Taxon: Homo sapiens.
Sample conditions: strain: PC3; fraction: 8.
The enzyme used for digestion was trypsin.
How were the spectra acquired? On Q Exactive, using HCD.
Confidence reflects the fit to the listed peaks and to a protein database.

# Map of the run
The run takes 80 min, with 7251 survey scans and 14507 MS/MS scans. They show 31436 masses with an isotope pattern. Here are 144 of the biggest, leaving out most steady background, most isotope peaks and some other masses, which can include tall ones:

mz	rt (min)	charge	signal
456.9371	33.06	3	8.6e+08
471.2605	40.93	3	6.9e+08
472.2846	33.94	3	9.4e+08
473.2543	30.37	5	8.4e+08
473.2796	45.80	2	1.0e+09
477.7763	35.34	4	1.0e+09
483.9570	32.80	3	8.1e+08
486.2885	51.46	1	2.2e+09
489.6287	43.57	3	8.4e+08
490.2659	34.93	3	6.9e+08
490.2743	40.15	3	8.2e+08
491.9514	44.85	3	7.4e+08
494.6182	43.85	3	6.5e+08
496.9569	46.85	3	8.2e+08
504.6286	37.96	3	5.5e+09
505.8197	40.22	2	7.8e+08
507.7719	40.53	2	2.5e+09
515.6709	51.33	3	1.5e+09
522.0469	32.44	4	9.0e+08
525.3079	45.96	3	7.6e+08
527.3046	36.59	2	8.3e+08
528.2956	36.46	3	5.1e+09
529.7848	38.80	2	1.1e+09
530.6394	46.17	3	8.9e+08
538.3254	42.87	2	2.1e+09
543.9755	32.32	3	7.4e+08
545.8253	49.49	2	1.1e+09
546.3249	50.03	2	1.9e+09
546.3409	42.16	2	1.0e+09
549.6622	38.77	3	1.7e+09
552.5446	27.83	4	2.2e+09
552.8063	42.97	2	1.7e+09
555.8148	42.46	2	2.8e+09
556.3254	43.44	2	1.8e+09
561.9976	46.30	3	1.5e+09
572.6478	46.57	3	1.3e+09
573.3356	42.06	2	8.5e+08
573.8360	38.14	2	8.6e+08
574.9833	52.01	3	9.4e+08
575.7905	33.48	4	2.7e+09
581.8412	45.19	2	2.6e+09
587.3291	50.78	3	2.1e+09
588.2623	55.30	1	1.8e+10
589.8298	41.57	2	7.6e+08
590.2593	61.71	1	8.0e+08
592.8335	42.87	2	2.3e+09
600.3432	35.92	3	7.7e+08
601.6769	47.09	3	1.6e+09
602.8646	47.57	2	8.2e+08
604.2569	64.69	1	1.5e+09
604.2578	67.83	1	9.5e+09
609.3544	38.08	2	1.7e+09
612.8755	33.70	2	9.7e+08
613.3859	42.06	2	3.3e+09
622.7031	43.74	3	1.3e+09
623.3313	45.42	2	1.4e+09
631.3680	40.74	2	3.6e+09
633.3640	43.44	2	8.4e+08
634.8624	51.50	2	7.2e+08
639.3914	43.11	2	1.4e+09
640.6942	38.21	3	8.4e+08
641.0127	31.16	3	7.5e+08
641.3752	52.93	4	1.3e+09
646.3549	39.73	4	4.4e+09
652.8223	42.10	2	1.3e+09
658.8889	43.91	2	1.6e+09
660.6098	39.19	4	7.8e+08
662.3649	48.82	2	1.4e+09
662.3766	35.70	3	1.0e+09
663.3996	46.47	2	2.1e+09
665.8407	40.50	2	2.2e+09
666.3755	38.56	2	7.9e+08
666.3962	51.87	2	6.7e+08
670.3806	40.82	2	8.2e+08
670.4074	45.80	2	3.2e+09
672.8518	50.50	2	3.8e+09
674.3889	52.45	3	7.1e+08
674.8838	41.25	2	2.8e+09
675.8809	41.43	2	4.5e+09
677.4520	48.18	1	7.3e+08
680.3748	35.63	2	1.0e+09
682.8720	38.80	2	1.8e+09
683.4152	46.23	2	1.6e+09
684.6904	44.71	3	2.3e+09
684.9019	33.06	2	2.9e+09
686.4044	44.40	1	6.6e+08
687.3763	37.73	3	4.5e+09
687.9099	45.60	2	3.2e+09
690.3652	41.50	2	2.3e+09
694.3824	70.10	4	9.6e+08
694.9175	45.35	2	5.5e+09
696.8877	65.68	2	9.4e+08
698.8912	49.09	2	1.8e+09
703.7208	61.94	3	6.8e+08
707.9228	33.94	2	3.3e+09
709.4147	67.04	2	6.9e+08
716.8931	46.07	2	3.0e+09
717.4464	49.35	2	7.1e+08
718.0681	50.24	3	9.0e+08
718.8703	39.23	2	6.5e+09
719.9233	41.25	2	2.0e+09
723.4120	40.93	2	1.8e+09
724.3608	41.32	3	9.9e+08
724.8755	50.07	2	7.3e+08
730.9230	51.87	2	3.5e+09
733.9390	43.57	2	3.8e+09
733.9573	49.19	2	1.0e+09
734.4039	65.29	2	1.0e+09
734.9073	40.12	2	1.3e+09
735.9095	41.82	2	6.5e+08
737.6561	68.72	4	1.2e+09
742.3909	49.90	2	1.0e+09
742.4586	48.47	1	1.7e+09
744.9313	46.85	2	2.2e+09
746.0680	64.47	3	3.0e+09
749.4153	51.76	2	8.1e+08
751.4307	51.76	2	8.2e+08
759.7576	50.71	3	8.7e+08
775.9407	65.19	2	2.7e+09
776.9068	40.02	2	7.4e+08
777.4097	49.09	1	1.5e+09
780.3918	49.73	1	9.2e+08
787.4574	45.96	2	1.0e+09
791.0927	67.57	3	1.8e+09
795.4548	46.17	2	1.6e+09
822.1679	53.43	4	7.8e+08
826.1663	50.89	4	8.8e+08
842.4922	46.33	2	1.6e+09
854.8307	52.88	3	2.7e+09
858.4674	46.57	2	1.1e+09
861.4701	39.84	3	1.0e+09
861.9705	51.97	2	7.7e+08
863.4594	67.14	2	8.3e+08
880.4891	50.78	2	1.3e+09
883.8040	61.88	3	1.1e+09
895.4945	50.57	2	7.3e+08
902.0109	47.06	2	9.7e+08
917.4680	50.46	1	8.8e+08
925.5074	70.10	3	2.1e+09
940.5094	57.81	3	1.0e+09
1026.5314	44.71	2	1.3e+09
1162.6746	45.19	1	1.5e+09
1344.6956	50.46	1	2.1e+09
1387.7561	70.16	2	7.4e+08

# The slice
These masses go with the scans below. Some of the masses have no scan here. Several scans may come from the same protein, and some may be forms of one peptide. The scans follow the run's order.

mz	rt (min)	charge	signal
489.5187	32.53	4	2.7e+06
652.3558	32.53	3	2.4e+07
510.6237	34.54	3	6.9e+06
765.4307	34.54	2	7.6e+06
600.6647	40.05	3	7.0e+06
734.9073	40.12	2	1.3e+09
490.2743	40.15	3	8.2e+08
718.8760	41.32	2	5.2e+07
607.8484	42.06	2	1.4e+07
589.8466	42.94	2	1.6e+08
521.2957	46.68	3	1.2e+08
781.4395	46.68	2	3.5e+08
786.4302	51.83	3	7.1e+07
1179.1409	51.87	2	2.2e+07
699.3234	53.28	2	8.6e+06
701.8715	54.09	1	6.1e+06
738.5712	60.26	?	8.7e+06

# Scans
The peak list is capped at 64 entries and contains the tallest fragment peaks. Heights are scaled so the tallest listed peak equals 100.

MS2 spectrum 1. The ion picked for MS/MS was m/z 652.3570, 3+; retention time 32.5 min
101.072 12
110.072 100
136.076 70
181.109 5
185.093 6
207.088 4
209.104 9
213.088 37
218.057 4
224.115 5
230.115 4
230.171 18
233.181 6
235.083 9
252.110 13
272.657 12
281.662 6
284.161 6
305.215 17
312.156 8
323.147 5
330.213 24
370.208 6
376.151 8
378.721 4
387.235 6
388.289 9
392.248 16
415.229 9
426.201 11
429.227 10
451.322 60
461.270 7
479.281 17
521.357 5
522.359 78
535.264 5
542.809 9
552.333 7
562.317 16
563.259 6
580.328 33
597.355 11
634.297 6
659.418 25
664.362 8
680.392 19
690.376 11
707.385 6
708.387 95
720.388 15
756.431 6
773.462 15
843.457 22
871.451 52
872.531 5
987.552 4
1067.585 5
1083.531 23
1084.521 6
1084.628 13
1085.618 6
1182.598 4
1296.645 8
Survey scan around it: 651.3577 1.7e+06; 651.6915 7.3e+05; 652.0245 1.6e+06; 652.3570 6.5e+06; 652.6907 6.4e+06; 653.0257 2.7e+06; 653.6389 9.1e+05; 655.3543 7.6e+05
Match: (tmtpro)-SSTQYPDVNHAK(tmtpro)
Estimated confidence: 99%
Annotated peaks: 110.072 (Imm-H) | 708.387 (b4) | 522.359 (y2) | 136.076 (Imm-Y) | 451.322 (y1) | 871.451 (b5) | 213.088 (int PD) | 580.328 (b3) | 659.418 (y3) | 330.213 (y3++) | 1083.531 (b7) | 843.457 (a5) | 680.392 (a4) | 305.215 (whole tag) | 479.281 (b2) | 562.317 (b3-H2O) | 392.248 (b1) | 773.462 (y4) | 252.110 (int NH) | 101.072 (Imm-Q) | 426.201 (int PDVN) | 690.376 (b4-H2O) | 542.809 (y7++) | 209.104 (int HA) | 312.156 (int PDV) | 1296.645 (b9) | 376.151 (int YPD) | 552.333 (a3) | 461.270 (b2-H2O) | 563.259 (int PDVNH) | 185.093 (int PD-CO) | 387.235 (y4++) | 634.297 (int PDVNHA) | 756.431 (y4-NH3) | 1067.585 (y7-NH3) | 224.115 (int NH-CO) | 323.147 (int NHA) | 181.109 (int HA-CO) | 872.531 (y5) | 230.115 (int TQ) | 378.721 (y4-NH3++) | 1182.598 (b8) | 987.552 (y6)

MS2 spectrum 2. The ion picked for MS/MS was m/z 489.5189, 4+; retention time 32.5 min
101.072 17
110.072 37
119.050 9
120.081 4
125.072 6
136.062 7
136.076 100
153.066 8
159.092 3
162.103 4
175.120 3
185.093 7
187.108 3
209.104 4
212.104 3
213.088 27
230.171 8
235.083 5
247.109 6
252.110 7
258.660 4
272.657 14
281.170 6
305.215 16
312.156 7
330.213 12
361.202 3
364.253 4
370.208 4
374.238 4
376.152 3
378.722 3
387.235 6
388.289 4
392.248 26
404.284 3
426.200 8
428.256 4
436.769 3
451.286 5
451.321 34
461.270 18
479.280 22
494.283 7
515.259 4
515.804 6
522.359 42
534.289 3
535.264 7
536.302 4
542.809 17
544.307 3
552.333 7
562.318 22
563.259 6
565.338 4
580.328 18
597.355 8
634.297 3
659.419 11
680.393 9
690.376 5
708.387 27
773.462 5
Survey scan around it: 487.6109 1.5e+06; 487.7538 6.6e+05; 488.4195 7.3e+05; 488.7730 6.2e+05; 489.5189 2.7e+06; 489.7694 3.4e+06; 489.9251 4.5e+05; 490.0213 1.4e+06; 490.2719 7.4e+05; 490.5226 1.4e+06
Same neutral mass as scan 1, at another charge and at about the same time. Shared peaks include scan 1's b4, y1, y2, y3, y3++, y4, y4++ and y7++.
Match: (tmtpro)-SSTQYPDVNHAK(tmtpro)
Estimated confidence: 99%
Annotated peaks: 136.076 (Imm-Y) | 522.359 (y2) | 110.072 (Imm-H) | 451.321 (y1) | 213.088 (int PD) | 708.387 (b4) | 392.248 (b1) | 479.280 (b2) | 562.318 (b3-H2O) | 461.270 (b2-H2O) | 580.328 (b3) | 542.809 (y7++) | 101.072 (Imm-Q) | 305.215 (whole tag) | 330.213 (y3++) | 659.419 (y3) | 680.393 (a4) | 426.200 (int PDVN) | 252.110 (int NH) | 185.093 (int PD-CO) | 312.156 (int PDV) | 494.283 (y6++) | 552.333 (a3) | 387.235 (y4++) | 563.259 (int PDVNH) | 690.376 (b4-H2O) | 451.286 (a2) | 773.462 (y4) | 364.253 (a1) | 428.256 (y5-NH3++) | 209.104 (int HA) | 436.769 (y5++) | 634.297 (int PDVNHA) | 376.152 (int YPD) | 378.722 (y4-NH3++)

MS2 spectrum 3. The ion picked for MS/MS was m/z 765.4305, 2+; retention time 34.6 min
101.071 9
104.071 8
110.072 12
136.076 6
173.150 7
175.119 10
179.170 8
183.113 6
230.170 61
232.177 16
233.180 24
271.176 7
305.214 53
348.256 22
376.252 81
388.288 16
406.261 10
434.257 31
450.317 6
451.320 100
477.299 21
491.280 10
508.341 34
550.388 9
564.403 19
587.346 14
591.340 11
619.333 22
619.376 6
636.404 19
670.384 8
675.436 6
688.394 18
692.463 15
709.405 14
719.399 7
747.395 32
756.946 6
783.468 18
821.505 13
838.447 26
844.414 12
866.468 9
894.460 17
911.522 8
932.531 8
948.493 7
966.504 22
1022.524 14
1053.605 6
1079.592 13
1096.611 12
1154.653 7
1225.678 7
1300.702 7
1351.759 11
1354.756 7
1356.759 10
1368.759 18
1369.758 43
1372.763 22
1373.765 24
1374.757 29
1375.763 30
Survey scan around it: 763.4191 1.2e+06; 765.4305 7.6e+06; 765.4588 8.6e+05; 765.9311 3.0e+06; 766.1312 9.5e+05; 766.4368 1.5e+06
Match: (tmtpro)-EGQQFQGK(tmtpro)
Estimated confidence: 99%
Annotated peaks: 451.320 (y1) | 305.214 (whole tag) | 508.341 (y2) | 747.395 (b4) | 434.257 (b1) | 619.333 (b3) | 636.404 (y3) | 783.468 (y4) | 894.460 (b5) | 1022.524 (b6) | 1079.592 (y7-NH3) | 1096.611 (y7) | 591.340 (a3) | 491.280 (b2) | 406.261 (a1) | 101.071 (Imm-Q) | 866.468 (a5) | 911.522 (y5) | 719.399 (a4) | 619.376 (y3-NH3)

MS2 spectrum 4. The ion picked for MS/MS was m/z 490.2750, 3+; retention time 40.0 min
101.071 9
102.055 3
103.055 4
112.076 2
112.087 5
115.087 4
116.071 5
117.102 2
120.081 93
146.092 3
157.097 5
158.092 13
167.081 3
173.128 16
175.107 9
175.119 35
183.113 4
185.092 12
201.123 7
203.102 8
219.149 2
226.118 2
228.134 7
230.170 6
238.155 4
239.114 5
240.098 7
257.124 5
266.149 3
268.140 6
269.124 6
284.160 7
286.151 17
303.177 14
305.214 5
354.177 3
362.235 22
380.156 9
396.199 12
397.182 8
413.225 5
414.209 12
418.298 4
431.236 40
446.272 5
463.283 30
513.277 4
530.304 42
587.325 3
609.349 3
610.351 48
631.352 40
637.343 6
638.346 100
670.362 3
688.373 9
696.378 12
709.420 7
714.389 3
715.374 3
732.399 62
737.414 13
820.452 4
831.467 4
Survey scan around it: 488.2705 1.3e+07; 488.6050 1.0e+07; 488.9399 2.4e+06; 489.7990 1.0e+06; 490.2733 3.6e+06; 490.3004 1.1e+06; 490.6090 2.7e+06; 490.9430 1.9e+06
Match: (tmtpro)-GEFVTTVQQR
Estimated confidence: 99%
Annotated peaks: 638.346 (b3) | 120.081 (Imm-F) | 732.399 (y6) | 610.351 (a3) | 530.304 (y4) | 631.352 (y5) | 431.236 (y3) | 175.119 (y1) | 463.283 (a2) | 362.235 (b1) | 286.151 (y2-NH3) | 173.128 (int VT-CO) | 303.177 (y2) | 158.092 (y1-NH3) | 737.414 (b4) | 414.209 (y3-NH3) | 185.092 (int TT-H2O) | 101.071 (Imm-Q) | 175.107 (int TT-CO) | 203.102 (int TT) | 709.420 (a4) | 201.123 (int VT) | 228.134 (int VQ) | 305.214 (whole tag) | 257.124 (int QQ) | 413.225 (y3-H2O) | 112.087 (Imm-R-NH3) | 820.452 (b5-H2O) | 831.467 (y7) | 183.113 (int VT-H2O) | 513.277 (y4-NH3) | 102.055 (Imm-E) | 714.389 (y6-H2O) | 715.374 (y6-NH3)

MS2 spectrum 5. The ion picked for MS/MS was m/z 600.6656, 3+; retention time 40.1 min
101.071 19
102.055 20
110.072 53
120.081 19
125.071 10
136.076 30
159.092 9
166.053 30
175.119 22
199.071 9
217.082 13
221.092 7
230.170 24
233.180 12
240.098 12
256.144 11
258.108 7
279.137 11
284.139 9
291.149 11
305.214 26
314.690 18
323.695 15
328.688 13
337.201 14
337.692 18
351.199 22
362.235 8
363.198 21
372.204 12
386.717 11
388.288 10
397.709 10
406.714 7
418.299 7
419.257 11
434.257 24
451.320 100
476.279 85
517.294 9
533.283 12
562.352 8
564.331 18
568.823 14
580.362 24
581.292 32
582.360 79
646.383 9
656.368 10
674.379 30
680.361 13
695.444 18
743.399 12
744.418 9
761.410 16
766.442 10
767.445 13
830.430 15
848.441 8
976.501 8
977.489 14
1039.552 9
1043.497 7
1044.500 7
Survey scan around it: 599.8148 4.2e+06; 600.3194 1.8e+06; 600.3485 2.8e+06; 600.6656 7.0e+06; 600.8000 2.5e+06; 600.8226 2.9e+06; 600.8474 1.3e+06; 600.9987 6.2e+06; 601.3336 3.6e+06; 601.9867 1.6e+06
Match: (tmtpro)-GGGPTSSEQIMK(tmtpro)
Estimated confidence: 99%
Annotated peaks: 451.320 (y1) | 476.279 (b3) | 582.360 (y2) | 674.379 (b5) | 305.214 (whole tag) | 102.055 (Imm-E) | 101.071 (Imm-Q) | 695.444 (y3) | 761.410 (b6) | 830.430 (b7-H2O) | 977.489 (b8) | 743.399 (b6-H2O) | 419.257 (b2) | 656.368 (b5-H2O) | 646.383 (a5) | 848.441 (b7) | 362.235 (b1)

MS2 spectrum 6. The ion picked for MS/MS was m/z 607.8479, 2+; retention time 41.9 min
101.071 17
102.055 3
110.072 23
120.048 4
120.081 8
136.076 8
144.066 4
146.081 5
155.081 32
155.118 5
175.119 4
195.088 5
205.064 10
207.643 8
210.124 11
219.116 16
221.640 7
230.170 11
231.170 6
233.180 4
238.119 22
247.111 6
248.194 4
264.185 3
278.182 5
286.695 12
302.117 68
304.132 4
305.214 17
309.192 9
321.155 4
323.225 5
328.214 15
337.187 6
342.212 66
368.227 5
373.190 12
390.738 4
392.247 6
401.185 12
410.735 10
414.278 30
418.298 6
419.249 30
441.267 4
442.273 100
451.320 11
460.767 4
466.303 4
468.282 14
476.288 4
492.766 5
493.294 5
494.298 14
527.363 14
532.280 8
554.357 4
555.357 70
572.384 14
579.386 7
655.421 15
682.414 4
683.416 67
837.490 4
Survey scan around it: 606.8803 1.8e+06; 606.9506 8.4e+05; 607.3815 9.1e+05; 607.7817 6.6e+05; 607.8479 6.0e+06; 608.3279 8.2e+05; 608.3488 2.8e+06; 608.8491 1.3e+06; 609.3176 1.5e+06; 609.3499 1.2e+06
Match: (tmtpro)-HLQPGM(ox)VL
Estimated confidence: 99%
Annotated peaks: 442.273 (b1) | 555.357 (b2) | 302.117 (int PGM(ox)) | 683.416 (b3) | 155.081 (int PG) | 414.278 (a1) | 419.249 (b5++) | 110.072 (Imm-H) | 101.071 (Imm-Q) | 305.214 (whole tag) | 219.116 (int M(ox)V-CO) | 655.421 (a3) | 527.363 (a2) | 468.282 (y5-CH4SO) | 401.185 (int PGM(ox)V) | 205.064 (int GM(ox)) | 410.735 (b5-NH3++) | 532.280 (y5) | 231.170 (y2) | 247.111 (int M(ox)V) | 492.766 (b6++) | 390.738 (b4++) | 304.132 (int GM(ox)V) | 837.490 (b5)

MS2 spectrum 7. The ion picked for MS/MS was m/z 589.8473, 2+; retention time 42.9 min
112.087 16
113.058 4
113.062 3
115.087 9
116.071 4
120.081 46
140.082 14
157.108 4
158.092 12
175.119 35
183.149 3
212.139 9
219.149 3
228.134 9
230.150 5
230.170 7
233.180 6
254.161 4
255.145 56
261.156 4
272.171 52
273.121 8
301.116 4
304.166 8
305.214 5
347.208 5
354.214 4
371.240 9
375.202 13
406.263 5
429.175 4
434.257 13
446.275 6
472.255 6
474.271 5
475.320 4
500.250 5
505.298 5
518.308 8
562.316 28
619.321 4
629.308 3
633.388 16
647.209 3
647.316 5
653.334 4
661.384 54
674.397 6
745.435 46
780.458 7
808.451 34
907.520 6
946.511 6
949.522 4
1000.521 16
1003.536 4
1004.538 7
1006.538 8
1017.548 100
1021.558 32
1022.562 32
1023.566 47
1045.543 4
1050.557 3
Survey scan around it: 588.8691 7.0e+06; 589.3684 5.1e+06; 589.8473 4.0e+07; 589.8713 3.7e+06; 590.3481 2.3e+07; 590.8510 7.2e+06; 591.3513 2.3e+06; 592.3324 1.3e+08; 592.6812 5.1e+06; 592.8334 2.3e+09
Match: (tmtpro)-EAGVFVPR
Estimated confidence: 99%
Annotated peaks: 255.145 (y2-NH3) | 661.384 (b4) | 272.171 (y2) | 120.081 (Imm-F) | 745.435 (y7) | 175.119 (y1) | 808.451 (b5) | 562.316 (b3) | 112.087 (Imm-R-NH3) | 633.388 (a4) | 434.257 (b1) | 375.202 (int AGVF) | 158.092 (y1-NH3) | 228.134 (int AGV) | 371.240 (y3) | 304.166 (int GVF) | 518.308 (y4) | 780.458 (a5) | 907.520 (b6) | 674.397 (y6) | 505.298 (b2) | 305.214 (whole tag) | 406.263 (a1) | 254.161 (y2-H2O) | 354.214 (y3-NH3) | 157.108 (y1-H2O)

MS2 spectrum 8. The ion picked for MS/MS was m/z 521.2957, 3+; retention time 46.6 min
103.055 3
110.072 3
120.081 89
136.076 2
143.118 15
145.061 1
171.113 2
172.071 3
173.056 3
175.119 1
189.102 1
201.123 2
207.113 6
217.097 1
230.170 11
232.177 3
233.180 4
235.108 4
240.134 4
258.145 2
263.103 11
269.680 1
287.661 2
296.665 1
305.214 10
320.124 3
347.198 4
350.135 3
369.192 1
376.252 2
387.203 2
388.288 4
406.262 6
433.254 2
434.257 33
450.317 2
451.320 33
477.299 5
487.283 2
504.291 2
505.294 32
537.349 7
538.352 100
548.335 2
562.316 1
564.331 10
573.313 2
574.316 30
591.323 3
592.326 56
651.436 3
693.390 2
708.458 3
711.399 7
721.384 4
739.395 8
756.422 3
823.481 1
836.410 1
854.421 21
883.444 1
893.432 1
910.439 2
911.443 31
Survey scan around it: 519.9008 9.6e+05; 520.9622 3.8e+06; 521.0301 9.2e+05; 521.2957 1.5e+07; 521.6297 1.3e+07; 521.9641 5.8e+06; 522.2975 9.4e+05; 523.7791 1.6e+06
Match: (tmtpro)-EASFDGISK(tmtpro)
Estimated confidence: 99%
Annotated peaks: 538.352 (y2) | 120.081 (Imm-F) | 592.326 (b3) | 451.320 (y1) | 434.257 (b1) | 505.294 (b2) | 911.443 (b6) | 574.316 (b3-H2O) | 854.421 (b5) | 143.118 (int GI-CO) | 263.103 (int FD) | 305.214 (whole tag) | 564.331 (a3) | 739.395 (b4) | 711.399 (a4) | 207.113 (int SF-CO) | 406.262 (a1) | 477.299 (a2) | 235.108 (int SF) | 240.134 (int GIS-H2O) | 721.384 (b4-H2O) | 350.135 (int SFD) | 708.458 (y4) | 320.124 (int FDG) | 173.056 (int DG) | 651.436 (y3) | 258.145 (int GIS) | 201.123 (int IS) | 487.283 (b2-H2O) | 171.113 (int GI) | 145.061 (int DG-CO) | 269.680 (y2++) | 217.097 (int SF-H2O) | 836.410 (b5-H2O) | 823.481 (y5) | 893.432 (b6-H2O) | 883.444 (a6)

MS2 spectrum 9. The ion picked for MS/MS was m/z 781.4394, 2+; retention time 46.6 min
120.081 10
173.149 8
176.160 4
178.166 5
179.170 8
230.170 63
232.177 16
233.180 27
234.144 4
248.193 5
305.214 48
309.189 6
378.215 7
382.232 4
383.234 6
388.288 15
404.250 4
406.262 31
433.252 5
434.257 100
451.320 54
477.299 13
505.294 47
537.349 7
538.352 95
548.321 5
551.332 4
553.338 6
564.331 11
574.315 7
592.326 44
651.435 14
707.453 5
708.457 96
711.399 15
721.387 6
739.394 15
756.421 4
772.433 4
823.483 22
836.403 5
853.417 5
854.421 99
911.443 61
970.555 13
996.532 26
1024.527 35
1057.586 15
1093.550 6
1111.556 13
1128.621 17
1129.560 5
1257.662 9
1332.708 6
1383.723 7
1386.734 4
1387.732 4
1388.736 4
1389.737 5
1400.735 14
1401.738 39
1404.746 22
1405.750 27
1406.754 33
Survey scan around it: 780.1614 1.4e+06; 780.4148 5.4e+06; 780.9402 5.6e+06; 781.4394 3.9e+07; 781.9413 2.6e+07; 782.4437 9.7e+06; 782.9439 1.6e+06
Same neutral mass as scan 8, in a different charge state and at about the same time. The peaks in common include that scan's b4, b5, b6, y1, y2, y3, y4 and y5.
Match: (tmtpro)-EASFDGISK(tmtpro)
Estimated confidence: 99%
Annotated peaks: 434.257 (b1) | 854.421 (b5) | 708.457 (y4) | 538.352 (y2) | 911.443 (b6) | 451.320 (y1) | 305.214 (whole tag) | 505.294 (b2) | 592.326 (b3) | 1024.527 (b7) | 406.262 (a1) | 996.532 (a7) | 823.483 (y5) | 1128.621 (y8) | 711.399 (a4) | 739.394 (b4) | 1057.586 (y7) | 651.435 (y3) | 970.555 (y6) | 1111.556 (b8) | 477.299 (a2) | 564.331 (a3) | 120.081 (Imm-F) | 574.315 (b3-H2O) | 721.387 (b4-H2O) | 1093.550 (b8-H2O) | 836.403 (b5-H2O) | 772.433 (parent-H2O++)

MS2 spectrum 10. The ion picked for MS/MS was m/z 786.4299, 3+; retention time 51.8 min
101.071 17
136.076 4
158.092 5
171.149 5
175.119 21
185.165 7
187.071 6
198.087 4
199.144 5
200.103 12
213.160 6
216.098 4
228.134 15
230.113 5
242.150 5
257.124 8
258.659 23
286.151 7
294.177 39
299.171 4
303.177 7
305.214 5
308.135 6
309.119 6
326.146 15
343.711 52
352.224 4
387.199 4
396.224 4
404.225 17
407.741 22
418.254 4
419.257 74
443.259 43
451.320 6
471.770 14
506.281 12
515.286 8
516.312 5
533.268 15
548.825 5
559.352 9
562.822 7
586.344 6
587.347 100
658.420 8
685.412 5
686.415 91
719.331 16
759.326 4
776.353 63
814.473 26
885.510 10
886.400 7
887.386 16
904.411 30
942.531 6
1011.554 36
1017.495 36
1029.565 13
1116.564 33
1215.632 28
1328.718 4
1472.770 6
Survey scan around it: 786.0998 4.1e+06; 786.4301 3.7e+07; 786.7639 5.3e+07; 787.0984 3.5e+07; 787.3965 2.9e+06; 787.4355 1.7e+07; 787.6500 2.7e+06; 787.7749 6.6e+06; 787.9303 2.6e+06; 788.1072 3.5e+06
Match: (tmtpro)-NPAVQAGSIVVLQGGEETQR
Estimated confidence: 99%
Annotated peaks: 587.347 (b3) | 686.415 (b4) | 419.257 (b1) | 776.353 (y7) | 1017.495 (y9) | 1011.554 (b8-H2O) | 1116.564 (y10) | 904.411 (y8) | 1215.632 (y11) | 814.473 (b5) | 175.119 (y1) | 101.071 (Imm-Q) | 404.225 (y3) | 887.386 (y8-NH3) | 719.331 (y6) | 533.268 (y4) | 228.134 (int VQ) | 1029.565 (b8) | 200.103 (int QA) | 885.510 (b6) | 559.352 (a3) | 257.124 (int QAG) | 658.420 (a4) | 886.400 (y8-H2O) | 286.151 (y2-NH3) | 303.177 (y2) | 185.165 (int IV-CO) | 942.531 (b7) | 1472.770 (y14) | 213.160 (int IV) | 187.071 (int GE) | 171.149 (int VV-CO) | 199.144 (int VV) | 158.092 (y1-NH3) | 230.113 (int TQ) | 305.214 (whole tag) | 516.312 (b2) | 242.150 (int LQ) | 299.171 (int AVQ) | 1328.718 (y12) | 216.098 (int AGS) | 396.224 (int PAVQ) | 198.087 (int AGS-H2O) | 387.199 (y3-NH3) | 759.326 (y7-NH3)

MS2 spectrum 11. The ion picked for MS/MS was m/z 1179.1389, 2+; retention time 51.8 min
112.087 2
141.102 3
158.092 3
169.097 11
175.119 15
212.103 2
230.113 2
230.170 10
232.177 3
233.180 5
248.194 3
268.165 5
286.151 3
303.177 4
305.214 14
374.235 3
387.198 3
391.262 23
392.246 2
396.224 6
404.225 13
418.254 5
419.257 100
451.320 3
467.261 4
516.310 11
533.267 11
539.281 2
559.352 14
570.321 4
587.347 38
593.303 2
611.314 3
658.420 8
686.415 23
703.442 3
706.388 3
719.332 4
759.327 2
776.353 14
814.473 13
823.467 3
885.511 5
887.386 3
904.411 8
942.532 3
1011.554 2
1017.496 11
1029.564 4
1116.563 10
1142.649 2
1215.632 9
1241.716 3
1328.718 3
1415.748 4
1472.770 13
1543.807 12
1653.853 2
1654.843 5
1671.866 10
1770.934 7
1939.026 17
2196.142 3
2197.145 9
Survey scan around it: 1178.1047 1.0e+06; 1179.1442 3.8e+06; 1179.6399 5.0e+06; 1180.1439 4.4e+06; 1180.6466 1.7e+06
Same neutral mass as scan 10, in a different charge state and at about the same time. Shared peaks include that scan's y6, y7, y8, y9, y10, y11, y12 and y14.
Match: (tmtpro)-NPAVQAGSIVVLQGGEETQR
Estimated confidence: 99%
Annotated peaks: 419.257 (b1) | 587.347 (b3) | 686.415 (b4) | 391.262 (a1) | 1939.026 (y19) | 175.119 (y1) | 559.352 (a3) | 305.214 (whole tag) | 776.353 (y7) | 404.225 (y3) | 814.473 (b5) | 1472.770 (y14) | 1543.807 (y15) | 1017.496 (y9) | 533.267 (y4) | 516.310 (b2) | 169.097 (int PA) | 1671.866 (y16) | 1116.563 (y10) | 1215.632 (y11) | 658.420 (a4) | 904.411 (y8) | 1770.934 (y17) | 396.224 (int PAVQ) | 268.165 (int PAV) | 1654.843 (y16-NH3) | 885.511 (b6) | 303.177 (y2) | 570.321 (b3-NH3) | 1029.564 (b8) | 1415.748 (y13) | 719.332 (y6) | 467.261 (int PAVQA) | 286.151 (y2-NH3) | 1328.718 (y12) | 887.386 (y8-NH3) | 141.102 (int PA-CO) | 1241.716 (b10) | 158.092 (y1-NH3) | 387.198 (y3-NH3) | 942.532 (b7) | 112.087 (Imm-R-NH3) | 1011.554 (b8-H2O) | 1142.649 (b9) | 212.103 (int TQ-H2O) | 759.327 (y7-NH3) | 1653.853 (y16-H2O) | 230.113 (int TQ)

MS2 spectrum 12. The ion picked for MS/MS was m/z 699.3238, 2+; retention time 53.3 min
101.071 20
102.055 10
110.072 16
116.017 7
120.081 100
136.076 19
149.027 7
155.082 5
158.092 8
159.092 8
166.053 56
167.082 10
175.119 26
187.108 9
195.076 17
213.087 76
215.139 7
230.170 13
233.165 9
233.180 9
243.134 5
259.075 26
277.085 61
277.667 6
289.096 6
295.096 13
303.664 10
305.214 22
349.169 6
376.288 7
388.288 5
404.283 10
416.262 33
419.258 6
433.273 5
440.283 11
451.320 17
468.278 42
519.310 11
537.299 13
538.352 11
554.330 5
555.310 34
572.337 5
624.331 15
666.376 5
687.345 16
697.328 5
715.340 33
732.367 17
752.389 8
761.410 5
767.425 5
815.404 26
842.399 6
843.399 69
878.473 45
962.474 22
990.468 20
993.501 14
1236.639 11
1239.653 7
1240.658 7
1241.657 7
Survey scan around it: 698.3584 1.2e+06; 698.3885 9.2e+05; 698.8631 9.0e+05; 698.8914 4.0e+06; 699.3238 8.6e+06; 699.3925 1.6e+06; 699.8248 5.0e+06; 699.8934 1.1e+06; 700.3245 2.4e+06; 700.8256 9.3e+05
Match: (tmtpro)-YSC(cam)QFIEM(ox)
Estimated confidence: 99%
Annotated peaks: 120.081 (Imm-F) | 843.399 (b4) | 277.085 (y2-H2O) | 166.053 (y1) | 468.278 (b1) | 555.310 (b2) | 715.340 (b3) | 815.404 (a4) | 305.214 (whole tag) | 962.474 (a5) | 990.468 (b5) | 101.071 (Imm-Q) | 136.076 (Imm-Y) | 687.345 (a3) | 537.299 (b2-H2O) | 295.096 (y2) | 440.283 (a1) | 102.055 (Imm-E) | 215.139 (int IE-CO) | 289.096 (int C(cam)Q) | 243.134 (int IE) | 697.328 (b3-H2O)

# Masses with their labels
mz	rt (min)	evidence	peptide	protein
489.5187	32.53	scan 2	(tmtpro)-SSTQYPDVNHAK(tmtpro)	MDH1
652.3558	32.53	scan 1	(tmtpro)-SSTQYPDVNHAK(tmtpro)	MDH1
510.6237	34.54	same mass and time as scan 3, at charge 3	(tmtpro)-EGQQFQGK(tmtpro)	NUTF2
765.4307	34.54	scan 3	(tmtpro)-EGQQFQGK(tmtpro)	NUTF2
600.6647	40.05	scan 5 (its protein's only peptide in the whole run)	(tmtpro)-GGGPTSSEQIMK(tmtpro)	BAX (rests on one peptide)
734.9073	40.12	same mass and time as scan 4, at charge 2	(tmtpro)-GEFVTTVQQR	MDH1
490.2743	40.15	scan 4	(tmtpro)-GEFVTTVQQR	MDH1
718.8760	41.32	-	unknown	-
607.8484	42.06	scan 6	(tmtpro)-HLQPGM(ox)VL	PEPD
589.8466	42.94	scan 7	(tmtpro)-EAGVFVPR	ACLY
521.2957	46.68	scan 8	(tmtpro)-EASFDGISK(tmtpro)	PEPD
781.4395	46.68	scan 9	(tmtpro)-EASFDGISK(tmtpro)	PEPD
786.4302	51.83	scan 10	(tmtpro)-NPAVQAGSIVVLQGGEETQR	PEPD
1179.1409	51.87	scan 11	(tmtpro)-NPAVQAGSIVVLQGGEETQR	PEPD
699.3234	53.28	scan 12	(tmtpro)-YSC(cam)QFIEM(ox)	ACLY
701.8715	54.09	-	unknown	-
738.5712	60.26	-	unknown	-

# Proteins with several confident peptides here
- Scans 1, 2 and 4: 2 peptides of Malate dehydrogenase, cytoplasmic (MDH1, P40925). These scans cover residues 188-199 and 221-230 of its 334 residues.
- Scans 6, 8, 9, 10 and 11: 3 peptides of Xaa-Pro dipeptidase (PEPD, P12955). These scans cover residues 37-56, 160-168 and 402-409 of its 493 residues.
- Scans 7 and 12: 2 peptides of ATP-citrate synthase (ACLY, P53396). These scans cover residues 781-788 and 885-892 of its 1101 residues.